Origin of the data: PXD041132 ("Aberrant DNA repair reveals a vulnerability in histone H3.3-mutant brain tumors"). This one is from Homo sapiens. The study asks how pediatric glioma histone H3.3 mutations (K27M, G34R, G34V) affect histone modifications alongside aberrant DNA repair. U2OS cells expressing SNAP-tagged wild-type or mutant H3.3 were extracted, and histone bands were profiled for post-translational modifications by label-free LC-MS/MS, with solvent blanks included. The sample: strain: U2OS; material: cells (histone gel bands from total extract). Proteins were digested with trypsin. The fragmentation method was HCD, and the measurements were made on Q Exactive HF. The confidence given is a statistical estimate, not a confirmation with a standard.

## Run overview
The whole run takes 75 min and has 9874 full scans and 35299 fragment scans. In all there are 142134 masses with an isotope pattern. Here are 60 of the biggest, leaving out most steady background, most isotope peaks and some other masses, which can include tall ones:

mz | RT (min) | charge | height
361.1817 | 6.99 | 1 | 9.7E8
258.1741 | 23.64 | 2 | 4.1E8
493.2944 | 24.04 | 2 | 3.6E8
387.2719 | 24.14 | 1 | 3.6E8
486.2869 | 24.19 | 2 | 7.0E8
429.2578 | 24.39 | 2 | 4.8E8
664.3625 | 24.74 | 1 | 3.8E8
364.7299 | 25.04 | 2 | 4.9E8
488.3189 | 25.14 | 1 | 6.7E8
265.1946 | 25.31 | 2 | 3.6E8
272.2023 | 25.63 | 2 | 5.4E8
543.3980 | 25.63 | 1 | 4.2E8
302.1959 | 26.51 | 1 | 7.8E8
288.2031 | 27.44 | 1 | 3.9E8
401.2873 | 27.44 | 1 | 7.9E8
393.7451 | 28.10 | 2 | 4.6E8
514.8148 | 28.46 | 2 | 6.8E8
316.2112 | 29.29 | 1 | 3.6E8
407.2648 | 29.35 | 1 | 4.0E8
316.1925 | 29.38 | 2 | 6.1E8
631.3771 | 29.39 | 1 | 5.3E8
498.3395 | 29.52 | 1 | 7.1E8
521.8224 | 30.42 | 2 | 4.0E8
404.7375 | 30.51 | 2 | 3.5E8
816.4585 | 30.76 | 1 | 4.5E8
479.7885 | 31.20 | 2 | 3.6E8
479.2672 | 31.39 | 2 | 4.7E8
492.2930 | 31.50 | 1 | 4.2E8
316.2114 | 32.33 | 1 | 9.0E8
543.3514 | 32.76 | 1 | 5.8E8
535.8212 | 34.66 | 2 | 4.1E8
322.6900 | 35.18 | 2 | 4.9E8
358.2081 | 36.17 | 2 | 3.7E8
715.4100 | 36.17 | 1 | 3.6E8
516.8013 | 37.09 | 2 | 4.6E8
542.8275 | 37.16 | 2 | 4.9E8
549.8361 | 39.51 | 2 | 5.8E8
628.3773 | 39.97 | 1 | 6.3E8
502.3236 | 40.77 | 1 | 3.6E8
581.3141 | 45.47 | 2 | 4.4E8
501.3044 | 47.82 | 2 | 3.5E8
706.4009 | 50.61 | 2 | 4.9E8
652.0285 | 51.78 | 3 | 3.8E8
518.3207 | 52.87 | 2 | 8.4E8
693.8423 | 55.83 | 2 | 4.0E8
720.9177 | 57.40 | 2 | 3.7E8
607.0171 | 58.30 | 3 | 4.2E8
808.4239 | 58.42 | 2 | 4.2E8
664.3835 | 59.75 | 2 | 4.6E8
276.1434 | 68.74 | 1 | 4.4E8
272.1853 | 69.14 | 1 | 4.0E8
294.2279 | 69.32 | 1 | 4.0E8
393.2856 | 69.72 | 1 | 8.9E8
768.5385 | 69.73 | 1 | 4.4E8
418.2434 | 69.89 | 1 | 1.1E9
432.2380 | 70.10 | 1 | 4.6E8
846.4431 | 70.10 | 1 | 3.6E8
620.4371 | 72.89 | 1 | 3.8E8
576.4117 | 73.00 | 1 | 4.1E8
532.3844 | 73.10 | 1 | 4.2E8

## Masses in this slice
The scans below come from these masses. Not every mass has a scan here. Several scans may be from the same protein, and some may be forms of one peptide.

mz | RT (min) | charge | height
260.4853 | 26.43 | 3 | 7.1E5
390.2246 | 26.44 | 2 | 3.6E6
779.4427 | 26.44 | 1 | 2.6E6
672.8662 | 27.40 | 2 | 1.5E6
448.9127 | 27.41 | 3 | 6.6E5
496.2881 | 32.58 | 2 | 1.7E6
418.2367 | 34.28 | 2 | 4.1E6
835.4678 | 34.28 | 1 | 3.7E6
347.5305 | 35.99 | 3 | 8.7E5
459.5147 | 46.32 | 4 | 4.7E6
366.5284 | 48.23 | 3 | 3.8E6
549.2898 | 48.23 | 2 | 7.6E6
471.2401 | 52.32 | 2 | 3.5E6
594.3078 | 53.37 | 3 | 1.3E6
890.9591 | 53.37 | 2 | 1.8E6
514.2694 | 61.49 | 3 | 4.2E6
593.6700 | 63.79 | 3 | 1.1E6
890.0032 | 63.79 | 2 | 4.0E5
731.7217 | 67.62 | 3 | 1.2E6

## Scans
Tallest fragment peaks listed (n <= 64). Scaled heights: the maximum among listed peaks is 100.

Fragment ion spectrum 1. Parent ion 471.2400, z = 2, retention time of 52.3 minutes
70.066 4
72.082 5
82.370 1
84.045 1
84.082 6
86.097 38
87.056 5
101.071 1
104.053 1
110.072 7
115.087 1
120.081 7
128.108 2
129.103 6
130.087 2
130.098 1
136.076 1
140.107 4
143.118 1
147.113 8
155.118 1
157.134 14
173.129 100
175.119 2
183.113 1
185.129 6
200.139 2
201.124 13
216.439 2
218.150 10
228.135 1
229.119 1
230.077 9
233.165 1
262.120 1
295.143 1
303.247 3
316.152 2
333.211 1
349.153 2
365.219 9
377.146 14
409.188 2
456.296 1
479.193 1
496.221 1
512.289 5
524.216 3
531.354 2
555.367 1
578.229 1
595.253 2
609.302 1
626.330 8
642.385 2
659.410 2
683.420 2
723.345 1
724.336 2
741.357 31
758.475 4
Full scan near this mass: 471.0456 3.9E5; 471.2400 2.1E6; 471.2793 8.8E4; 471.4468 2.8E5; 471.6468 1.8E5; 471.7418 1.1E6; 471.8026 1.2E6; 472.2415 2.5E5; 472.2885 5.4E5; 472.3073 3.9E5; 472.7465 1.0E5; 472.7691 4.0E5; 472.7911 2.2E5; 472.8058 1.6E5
Fragment ions:
mz,ion
84.082,K-NH3 immonium
86.097,L/I immonium
87.056,N immonium
120.081,F immonium
129.103,y1-H2O
130.087,y1-NH3
147.113,y1
173.129,a2
183.113,b2-H2O
200.139,y2-H2O
201.124,b2
218.150,y2
229.119,internal LD
230.077,internal DN
262.120,internal NF
295.143,internal FF
316.152,b3
365.219,y3
377.146,internal DNF
409.188,internal NFF
512.289,y4
524.216,internal DNFF
609.302,y5-NH3
626.330,y5
723.345,y6-H2O
724.336,b6
741.357,y6
Proposed peptide: SLDNFFAK
Confidence: firm

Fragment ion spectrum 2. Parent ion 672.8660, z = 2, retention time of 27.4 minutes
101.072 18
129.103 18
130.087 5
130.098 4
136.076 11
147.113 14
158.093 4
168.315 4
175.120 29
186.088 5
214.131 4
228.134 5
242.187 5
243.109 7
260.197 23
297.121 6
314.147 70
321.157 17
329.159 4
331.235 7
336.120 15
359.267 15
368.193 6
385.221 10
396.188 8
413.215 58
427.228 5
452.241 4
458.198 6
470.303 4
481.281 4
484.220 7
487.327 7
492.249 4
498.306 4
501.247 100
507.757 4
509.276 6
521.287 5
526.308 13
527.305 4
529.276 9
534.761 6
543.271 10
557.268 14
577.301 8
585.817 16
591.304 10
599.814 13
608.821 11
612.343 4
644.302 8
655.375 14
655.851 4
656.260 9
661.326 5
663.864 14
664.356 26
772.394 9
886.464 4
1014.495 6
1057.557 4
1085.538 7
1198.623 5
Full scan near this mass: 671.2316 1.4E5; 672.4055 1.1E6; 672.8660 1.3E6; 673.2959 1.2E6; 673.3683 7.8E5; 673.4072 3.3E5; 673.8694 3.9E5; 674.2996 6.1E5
Fragment ions:
mz,ion
101.072,Q immonium
129.103,y1-H2O
130.087,y1-NH3
147.113,y1
214.131,b2
242.187,y2-H2O
260.197,y2
314.147,internal NQA
329.159,b3
331.235,y3
427.228,internal NQAL
458.198,b4
507.757,b9++
529.276,a5
534.761,b10-NH3++
543.271,b10++
557.268,b5
591.304,b11-NH3++
599.814,b11++
644.302,b6
663.864,prec-H2O++
664.356,prec-NH3++
772.394,b7
1014.495,b9
1085.538,b10
1198.623,b11
Proposed peptide: GRDEVSKNQALK
Confidence: firm

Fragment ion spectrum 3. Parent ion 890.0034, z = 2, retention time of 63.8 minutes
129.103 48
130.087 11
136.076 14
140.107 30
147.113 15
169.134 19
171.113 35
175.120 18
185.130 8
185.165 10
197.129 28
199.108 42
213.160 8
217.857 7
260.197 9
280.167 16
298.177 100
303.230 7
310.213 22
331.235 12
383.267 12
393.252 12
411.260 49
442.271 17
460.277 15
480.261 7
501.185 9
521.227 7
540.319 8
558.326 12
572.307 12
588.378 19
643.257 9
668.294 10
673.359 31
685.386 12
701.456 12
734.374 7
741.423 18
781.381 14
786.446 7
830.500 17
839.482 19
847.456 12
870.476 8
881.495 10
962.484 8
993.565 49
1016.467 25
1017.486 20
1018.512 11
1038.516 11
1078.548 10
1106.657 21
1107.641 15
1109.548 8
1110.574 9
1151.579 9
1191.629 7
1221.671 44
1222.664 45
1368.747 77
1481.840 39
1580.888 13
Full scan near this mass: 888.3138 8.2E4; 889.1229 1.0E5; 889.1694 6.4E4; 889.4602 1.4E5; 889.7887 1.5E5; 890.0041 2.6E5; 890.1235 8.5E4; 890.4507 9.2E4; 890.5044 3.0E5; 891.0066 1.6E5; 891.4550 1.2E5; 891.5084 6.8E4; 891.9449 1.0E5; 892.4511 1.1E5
Fragment ions:
mz,ion
129.103,y1-H2O
130.087,y1-NH3
136.076,Y immonium
147.113,y1
169.134,internal PV-CO
171.113,a2
185.130,internal AI
185.165,internal VL-CO
197.129,internal PV
199.108,b2
213.160,internal VL
260.197,y2
280.167,b3-H2O
298.177,b3
310.213,internal PVL
331.235,y3
383.267,a4
393.252,b4-H2O
411.260,b4
442.271,y4-H2O
460.277,y4
521.227,internal DIYE
540.319,b5-H2O
558.326,b5
572.307,internal PVLFD
588.378,y5
673.359,b6
701.456,y6
741.423,y12++
786.446,b7
830.500,y7
839.482,y14++
881.495,prec-NH3++
993.565,y8
1078.548,b9
1106.657,y9
1191.629,b10
1221.671,y10
1222.664,y10 iso1
1368.747,y11
1481.840,y12
1580.888,y13
Proposed peptide: TPVLFDIYEIKEAIK
Confidence: firm

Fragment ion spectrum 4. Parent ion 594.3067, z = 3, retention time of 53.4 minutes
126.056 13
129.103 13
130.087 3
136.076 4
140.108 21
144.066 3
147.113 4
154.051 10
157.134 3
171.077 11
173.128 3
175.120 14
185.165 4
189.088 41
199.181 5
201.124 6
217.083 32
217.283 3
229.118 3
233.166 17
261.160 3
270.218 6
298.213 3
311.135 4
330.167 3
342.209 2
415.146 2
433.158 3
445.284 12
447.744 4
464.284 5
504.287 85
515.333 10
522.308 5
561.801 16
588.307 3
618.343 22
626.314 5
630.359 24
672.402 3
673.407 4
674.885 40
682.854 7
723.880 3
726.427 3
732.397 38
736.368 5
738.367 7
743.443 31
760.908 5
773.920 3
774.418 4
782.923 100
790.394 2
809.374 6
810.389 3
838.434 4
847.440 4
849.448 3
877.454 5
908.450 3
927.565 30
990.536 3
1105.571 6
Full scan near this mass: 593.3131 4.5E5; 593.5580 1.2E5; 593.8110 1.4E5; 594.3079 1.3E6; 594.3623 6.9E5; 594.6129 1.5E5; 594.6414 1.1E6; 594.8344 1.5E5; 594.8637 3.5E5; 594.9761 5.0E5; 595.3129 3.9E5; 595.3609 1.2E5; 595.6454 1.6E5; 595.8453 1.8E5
Fragment ions:
mz,ion
136.076,Y immonium
175.120,y1
189.088,a2
201.124,internal DL-CO
217.083,b2
229.118,internal DL
330.167,internal TDL
415.146,b4-H2O
433.158,b4
447.744,y6++
504.287,y7++
522.308,y3
561.801,y8++
588.307,prec-H2O+++
618.343,y9++
674.885,y10++
723.880,y11-NH3++
732.397,y11++
773.920,y12-H2O++
774.418,y12-H2O++ iso1
782.923,y12++
838.434,y13-H2O++
847.440,y13++
877.454,y6-NH3
990.536,y7-NH3
1105.571,y8-NH3
Proposed peptide: SETDLLDIRSEYK(+56.03)R
Confidence: good

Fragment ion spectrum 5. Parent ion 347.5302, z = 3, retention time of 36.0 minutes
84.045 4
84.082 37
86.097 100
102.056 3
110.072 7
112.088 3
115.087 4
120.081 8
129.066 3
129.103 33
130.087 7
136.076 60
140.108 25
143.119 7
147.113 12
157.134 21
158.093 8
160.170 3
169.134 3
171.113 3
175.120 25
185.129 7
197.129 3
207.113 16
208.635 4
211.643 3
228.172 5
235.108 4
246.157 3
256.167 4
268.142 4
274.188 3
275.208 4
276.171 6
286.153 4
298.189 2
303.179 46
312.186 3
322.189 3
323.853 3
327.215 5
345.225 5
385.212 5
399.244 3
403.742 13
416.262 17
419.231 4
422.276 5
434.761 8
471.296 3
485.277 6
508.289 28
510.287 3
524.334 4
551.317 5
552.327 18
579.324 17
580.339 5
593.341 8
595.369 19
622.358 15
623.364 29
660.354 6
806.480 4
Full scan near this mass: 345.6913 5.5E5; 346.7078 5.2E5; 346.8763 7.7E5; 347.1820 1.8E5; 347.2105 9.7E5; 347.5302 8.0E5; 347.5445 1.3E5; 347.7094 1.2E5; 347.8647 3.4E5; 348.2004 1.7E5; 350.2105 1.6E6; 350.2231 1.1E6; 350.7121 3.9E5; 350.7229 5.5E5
Fragment ions:
mz,ion
84.045,E-H2O immonium
84.082,K-NH3 immonium
102.056,E immonium
120.081,F immonium
129.103,y1-H2O
130.087,y1-NH3
136.076,Y immonium
147.113,y1
207.113,a2
211.643,y3++
235.108,b2
275.208,y2
323.853,y7+++
385.212,internal K(+56.03)AE
403.742,y6++
419.231,b3
422.276,y3
485.277,y7++
551.317,y4
622.358,y5
806.480,y6
Proposed peptide: AYK(+56.03)AEFKK
Confidence: fair

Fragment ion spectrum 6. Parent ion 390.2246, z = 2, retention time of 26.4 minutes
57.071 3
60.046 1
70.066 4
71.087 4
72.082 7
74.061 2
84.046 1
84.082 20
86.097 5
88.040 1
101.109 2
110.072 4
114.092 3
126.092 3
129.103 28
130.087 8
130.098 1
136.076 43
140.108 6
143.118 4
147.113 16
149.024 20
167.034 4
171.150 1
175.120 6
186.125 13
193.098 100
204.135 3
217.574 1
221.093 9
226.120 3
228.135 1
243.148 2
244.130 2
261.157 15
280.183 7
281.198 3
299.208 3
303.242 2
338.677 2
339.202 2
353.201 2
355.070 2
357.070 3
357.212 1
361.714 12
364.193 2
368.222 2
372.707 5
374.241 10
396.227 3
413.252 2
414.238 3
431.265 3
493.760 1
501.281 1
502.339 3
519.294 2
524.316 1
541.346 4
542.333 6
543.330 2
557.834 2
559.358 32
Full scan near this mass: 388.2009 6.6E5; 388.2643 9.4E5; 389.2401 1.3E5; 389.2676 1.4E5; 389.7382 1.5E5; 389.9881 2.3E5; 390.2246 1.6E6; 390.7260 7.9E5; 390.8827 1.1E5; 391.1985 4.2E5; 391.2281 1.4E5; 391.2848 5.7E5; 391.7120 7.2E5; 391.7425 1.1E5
Fragment ions:
mz,ion
84.082,K-NH3 immonium
86.097,L/I immonium
101.109,K immonium
129.103,y1-H2O
130.087,y1-NH3
136.076,Y immonium
147.113,y1
186.125,internal GK
193.098,a2
221.093,b2
228.135,internal IN
243.148,y2-H2O
244.130,y2-NH3
261.157,y2
280.183,y5++
299.208,internal GKI
353.201,y6-NH3++
357.212,y3-NH3
361.714,y6++
374.241,y3
413.252,internal GKIN
501.281,b5-H2O
502.339,y4
519.294,b5
542.333,y5-NH3
559.358,y5
Proposed peptide: GYGKINK
Confidence: firm

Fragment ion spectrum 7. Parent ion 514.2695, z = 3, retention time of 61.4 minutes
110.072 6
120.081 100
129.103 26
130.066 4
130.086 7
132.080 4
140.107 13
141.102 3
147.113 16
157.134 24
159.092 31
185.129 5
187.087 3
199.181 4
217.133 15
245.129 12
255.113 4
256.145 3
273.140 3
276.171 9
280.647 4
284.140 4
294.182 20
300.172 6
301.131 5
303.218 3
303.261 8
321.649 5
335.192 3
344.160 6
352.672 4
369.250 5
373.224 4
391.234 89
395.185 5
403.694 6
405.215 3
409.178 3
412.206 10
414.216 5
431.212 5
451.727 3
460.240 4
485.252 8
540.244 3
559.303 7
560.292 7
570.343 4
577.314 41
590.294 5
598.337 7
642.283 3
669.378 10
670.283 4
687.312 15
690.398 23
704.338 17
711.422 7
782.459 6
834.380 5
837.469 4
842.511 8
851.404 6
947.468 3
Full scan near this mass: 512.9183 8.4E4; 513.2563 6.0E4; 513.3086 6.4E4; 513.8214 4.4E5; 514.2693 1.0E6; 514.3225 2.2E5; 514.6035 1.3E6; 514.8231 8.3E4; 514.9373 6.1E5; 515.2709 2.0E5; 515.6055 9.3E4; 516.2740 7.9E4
Fragment ions:
mz,ion
120.081,F immonium
129.103,y1-H2O
130.086,y1-NH3
147.113,y1
159.092,W immonium
217.133,internal PF-CO
245.129,internal PF
256.145,internal WP-CO
276.171,b2
280.647,y4-NH3++
284.140,internal WP
294.182,y2
300.172,internal LW
344.160,b6-NH3++
352.672,b6++
373.224,y3-H2O
391.234,y3
405.215,b3
559.303,y4-H2O
560.292,y4-NH3
577.314,y4
590.294,b5
687.312,b6-NH3
690.398,y5
704.338,b6
834.380,b7-NH3
837.469,y6
851.404,b7
947.468,b8-NH3
Proposed peptide: FKEANNFLWPFK
Confidence: firm

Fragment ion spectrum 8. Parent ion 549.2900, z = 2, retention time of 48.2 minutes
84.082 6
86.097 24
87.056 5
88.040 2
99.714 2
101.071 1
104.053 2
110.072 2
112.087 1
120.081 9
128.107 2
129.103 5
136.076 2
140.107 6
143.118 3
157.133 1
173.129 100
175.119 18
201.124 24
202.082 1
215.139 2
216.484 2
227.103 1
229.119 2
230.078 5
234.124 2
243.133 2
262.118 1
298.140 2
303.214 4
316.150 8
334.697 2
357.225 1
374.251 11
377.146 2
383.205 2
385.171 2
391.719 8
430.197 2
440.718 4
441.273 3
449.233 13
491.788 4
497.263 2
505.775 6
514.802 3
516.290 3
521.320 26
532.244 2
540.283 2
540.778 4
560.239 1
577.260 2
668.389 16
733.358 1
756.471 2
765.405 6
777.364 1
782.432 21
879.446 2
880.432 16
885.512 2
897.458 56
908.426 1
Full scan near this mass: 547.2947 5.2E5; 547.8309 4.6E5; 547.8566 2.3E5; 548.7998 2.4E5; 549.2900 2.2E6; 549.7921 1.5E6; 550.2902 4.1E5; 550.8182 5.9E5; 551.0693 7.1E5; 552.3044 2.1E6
Compared with scan 1, this peptide measures about 156.10 Da heavier. Shared peaks include scan 1's b2 and b3. Moved by the same mass: scan 1's y1 to 303.214 (y2 here), y2 to 374.251 (y3 here), y3 to 521.320 (y4 here), y4 to 668.389 (y5 here), y5 to 782.432 (y6 here).
Fragment ions:
mz,ion
84.082,K-NH3 immonium
86.097,L/I immonium
87.056,N immonium
88.040,D immonium
112.087,R-NH3 immonium
120.081,F immonium
173.129,a2
175.119,y1
201.124,b2
202.082,internal DN-CO
229.119,internal LD
230.078,internal DN
234.124,internal NF-CO
262.118,internal NF
298.140,b3-H2O
303.214,y2
316.150,b3
334.697,y5++
357.225,y3-NH3
374.251,y3
377.146,internal DNF
383.205,y6-NH3++
391.719,y6++
430.197,b4
440.718,y7-NH3++
449.233,y7++
497.263,y8-NH3++
505.775,y8++
521.320,y4
540.283,prec-H2O++
540.778,prec-NH3++
560.239,b5-NH3
577.260,b5
668.389,y5
765.405,y6-NH3
777.364,b7-H2O
782.432,y6
879.446,y7-H2O
880.432,y7-NH3
897.458,y7
Proposed peptide: SLDNFFAKR
Confidence: firm

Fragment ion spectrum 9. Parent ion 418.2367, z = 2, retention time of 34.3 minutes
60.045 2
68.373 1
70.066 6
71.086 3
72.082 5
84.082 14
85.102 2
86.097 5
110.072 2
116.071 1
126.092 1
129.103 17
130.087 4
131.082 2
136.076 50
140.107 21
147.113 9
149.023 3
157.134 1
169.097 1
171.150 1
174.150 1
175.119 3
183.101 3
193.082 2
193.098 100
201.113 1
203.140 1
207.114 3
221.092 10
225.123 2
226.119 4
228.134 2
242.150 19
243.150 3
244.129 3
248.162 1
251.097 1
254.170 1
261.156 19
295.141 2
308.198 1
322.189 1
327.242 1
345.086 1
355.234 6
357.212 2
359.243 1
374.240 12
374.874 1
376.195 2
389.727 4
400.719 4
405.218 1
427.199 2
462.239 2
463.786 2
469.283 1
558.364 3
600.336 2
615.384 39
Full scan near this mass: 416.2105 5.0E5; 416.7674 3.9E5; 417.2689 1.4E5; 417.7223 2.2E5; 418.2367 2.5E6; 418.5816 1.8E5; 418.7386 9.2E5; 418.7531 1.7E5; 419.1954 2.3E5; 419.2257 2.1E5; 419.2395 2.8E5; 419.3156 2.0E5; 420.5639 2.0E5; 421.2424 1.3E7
Against scan 6, the neutral mass is about 56.02 Da heavier. Recurring here: scan 6's b2, y1, y2 and y3. Shifted by that mass, divided by the ion's charge: that scan's y4 to 558.364, y5 to 615.384, y5++ to 308.198, y6++ to 389.727.
Fragment ions:
mz,ion
84.082,K-NH3 immonium
86.097,L/I immonium
129.103,y1-H2O
130.087,y1-NH3
136.076,Y immonium
147.113,y1
193.098,a2
221.092,b2
228.134,internal IN
242.150,internal GK(+56.03)
244.129,y2-NH3
261.156,y2
308.198,y5++
355.234,internal GK(+56.03)I
357.212,y3-NH3
374.240,y3
389.727,y6++
462.239,b4
558.364,y4
615.384,y5
Proposed peptide: GYGK(+56.03)INK
Confidence: good

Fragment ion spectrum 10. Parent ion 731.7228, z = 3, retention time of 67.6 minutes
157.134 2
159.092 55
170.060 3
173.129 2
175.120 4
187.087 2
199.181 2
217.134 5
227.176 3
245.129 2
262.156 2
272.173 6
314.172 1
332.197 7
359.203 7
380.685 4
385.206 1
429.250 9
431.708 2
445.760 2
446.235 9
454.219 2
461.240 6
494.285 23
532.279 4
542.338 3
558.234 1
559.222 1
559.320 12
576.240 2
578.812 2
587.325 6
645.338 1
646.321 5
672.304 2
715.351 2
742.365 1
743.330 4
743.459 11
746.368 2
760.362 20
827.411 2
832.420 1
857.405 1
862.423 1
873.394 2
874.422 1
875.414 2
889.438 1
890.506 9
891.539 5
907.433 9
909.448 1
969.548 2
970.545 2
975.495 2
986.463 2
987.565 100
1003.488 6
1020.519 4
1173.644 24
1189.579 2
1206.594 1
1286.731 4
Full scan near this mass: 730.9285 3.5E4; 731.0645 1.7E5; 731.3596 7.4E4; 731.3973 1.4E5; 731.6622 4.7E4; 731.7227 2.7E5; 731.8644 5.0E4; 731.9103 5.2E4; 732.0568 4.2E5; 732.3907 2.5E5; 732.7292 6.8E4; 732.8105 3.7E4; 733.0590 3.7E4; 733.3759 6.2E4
Fragment ions:
mz,ion
159.092,W immonium
175.120,y1
217.134,internal PF-CO
245.129,internal PF
272.173,y2
314.172,internal K(+56.03)E
332.197,b2
359.203,y3
380.685,b6++
385.206,internal K(+56.03)EA
429.250,internal PFK(+56.03)
445.760,y7++
446.235,y4
454.219,b7++
461.240,b3
494.285,y8++
532.279,b4
542.338,internal PFK(+56.03)L
559.320,y5
578.812,y9-NH3++
587.325,y9++
646.321,b5
743.330,b6-NH3
760.362,b6
890.506,y7
907.433,b7
969.548,y8-H2O
970.545,y8-NH3
987.565,y8
1003.488,b8-NH3
1020.519,b8
1173.644,y9
1189.579,b9-NH3
1206.594,b9
1286.731,y10
Proposed peptide: FK(+56.03)EANNFLWPFK(+56.03)LSSPR
Confidence: good

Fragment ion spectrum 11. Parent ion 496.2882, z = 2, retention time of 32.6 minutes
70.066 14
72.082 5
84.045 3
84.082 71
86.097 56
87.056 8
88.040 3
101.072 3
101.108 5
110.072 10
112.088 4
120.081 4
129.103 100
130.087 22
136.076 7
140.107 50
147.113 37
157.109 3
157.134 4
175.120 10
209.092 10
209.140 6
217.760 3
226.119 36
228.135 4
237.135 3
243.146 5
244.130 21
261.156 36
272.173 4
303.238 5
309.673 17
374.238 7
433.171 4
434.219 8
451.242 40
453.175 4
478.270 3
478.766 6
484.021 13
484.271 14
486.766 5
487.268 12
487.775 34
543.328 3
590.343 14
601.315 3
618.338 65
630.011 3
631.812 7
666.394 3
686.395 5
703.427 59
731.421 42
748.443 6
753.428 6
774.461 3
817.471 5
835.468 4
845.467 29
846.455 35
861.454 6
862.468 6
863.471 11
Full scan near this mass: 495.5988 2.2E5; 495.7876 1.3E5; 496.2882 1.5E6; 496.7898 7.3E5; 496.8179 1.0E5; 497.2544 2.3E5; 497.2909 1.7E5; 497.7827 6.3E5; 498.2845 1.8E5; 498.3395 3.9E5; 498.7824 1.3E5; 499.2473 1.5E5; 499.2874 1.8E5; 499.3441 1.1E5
Relative to scan 9, this peptide measures about 156.10 Da heavier. The peaks in common include that scan's y1, y2 and y3. Shifted by that mass: scan 9's b4 to 618.338 (b5 here).
Fragment ions:
mz,ion
84.082,K-NH3 immonium
86.097,L/I immonium
87.056,N immonium
101.108,K immonium
112.088,R-NH3 immonium
129.103,y1-H2O
130.087,y1-NH3
136.076,Y immonium
147.113,y1
243.146,y2-H2O
244.130,y2-NH3
261.156,y2
309.673,b5++
374.238,y3
434.219,b4
487.775,prec-NH3++
590.343,a5
601.315,b5-NH3
618.338,b5
703.427,a6
731.421,b6
817.471,a7
835.468,y7
845.467,b7
Proposed peptide: RGYGK(+56.03)INK
Confidence: good

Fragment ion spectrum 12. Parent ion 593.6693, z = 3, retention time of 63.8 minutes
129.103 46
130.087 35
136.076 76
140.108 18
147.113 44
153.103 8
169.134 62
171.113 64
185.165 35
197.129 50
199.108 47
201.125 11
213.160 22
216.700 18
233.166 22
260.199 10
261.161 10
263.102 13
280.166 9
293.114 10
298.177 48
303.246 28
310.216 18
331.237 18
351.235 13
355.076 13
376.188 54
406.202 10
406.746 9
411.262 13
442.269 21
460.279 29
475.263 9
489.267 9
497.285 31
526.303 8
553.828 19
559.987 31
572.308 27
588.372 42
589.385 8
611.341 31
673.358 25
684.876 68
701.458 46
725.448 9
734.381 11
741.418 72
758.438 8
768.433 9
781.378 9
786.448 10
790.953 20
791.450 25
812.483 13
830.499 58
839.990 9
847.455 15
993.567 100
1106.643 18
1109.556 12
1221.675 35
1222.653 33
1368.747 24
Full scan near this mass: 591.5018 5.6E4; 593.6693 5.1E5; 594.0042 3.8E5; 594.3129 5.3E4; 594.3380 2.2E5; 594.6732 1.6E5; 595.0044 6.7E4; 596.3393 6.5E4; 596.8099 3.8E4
The same neutral mass as scan 3, in a different charge state and at about the same time. The peaks in common include scan 3's y5, y6, y7, y8, y9, y10, y11 and y12++.
Fragment ions:
mz,ion
129.103,y1-H2O
130.087,y1-NH3
136.076,Y immonium
147.113,y1
169.134,internal PV-CO
171.113,a2
185.165,internal VL-CO
197.129,internal PV
199.108,b2
213.160,internal VL
233.166,internal LF-CO
260.199,y2
261.161,internal LF
263.102,internal FD
280.166,b3-H2O
293.114,internal YE
298.177,b3
310.216,internal PVL
331.237,y3
351.235,y6++
376.188,internal LFD
406.202,internal IYE
406.746,y7-H2O++
411.262,b4
442.269,y4-H2O
460.279,y4
497.285,y8++
553.828,y9++
559.987,y14+++
572.308,internal PVLFD
588.372,y5
611.341,y10++
673.358,b6
684.876,y11++
701.458,y6
741.418,y12++
768.433,b7-H2O
786.448,b7
790.953,y13++
791.450,y13++ iso1
812.483,y7-H2O
830.499,y7
993.567,y8
1106.643,y9
1221.675,y10
1368.747,y11
Proposed peptide: TPVLFDIYEIKEAIK
Confidence: firm

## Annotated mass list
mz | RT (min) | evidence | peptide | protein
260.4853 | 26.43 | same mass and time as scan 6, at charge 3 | GYGKINK | RPL7
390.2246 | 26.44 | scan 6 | GYGKINK | RPL7
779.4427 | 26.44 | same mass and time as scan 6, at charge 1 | GYGKINK | RPL7
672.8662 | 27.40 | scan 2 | GRDEVSKNQALK | CDV3
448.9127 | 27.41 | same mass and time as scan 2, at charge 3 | GRDEVSKNQALK | CDV3
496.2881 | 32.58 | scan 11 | RGYGK(+56.03)INK | RPL7
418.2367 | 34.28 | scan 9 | GYGK(+56.03)INK | RPL7
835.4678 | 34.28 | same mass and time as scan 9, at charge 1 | GYGK(+56.03)INK | RPL7
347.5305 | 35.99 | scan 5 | AYK(+56.03)AEFKK (uncertain) | ANXA11, if the peptide is right
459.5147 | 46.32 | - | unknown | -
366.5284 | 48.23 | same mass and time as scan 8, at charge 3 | SLDNFFAKR | CDV3
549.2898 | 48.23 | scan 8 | SLDNFFAKR | CDV3
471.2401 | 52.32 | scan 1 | SLDNFFAK | CDV3
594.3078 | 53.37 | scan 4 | SETDLLDIRSEYK(+56.03)R | ANXA11
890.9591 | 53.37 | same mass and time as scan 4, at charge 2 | SETDLLDIRSEYK(+56.03)R | ANXA11
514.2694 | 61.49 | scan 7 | FKEANNFLWPFK | RPL7
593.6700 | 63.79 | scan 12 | TPVLFDIYEIKEAIK | ANXA11
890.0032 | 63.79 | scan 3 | TPVLFDIYEIKEAIK | ANXA11
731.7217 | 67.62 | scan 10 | FK(+56.03)EANNFLWPFK(+56.03)LSSPR | RPL7

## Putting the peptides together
- Scans 1, 2 and 8: 3 peptides of Protein CDV3 homolog (CDV3, Q9UKY7). These scans cover residues 8-16 and 226-237 of its 258 residues.
- Scans 3, 4 and 12: 2 peptides of Annexin A11 (ANXA11, P50995). These scans cover residues 272-286 and 462-475 of its 505 residues. Scan 5 may belong here too.
- Scans 6, 7, 9, 10 and 11: 4 peptides of Large ribosomal subunit protein uL30 (RPL7, P18124). These scans cover residues 157-164 and 201-217 of its 248 residues.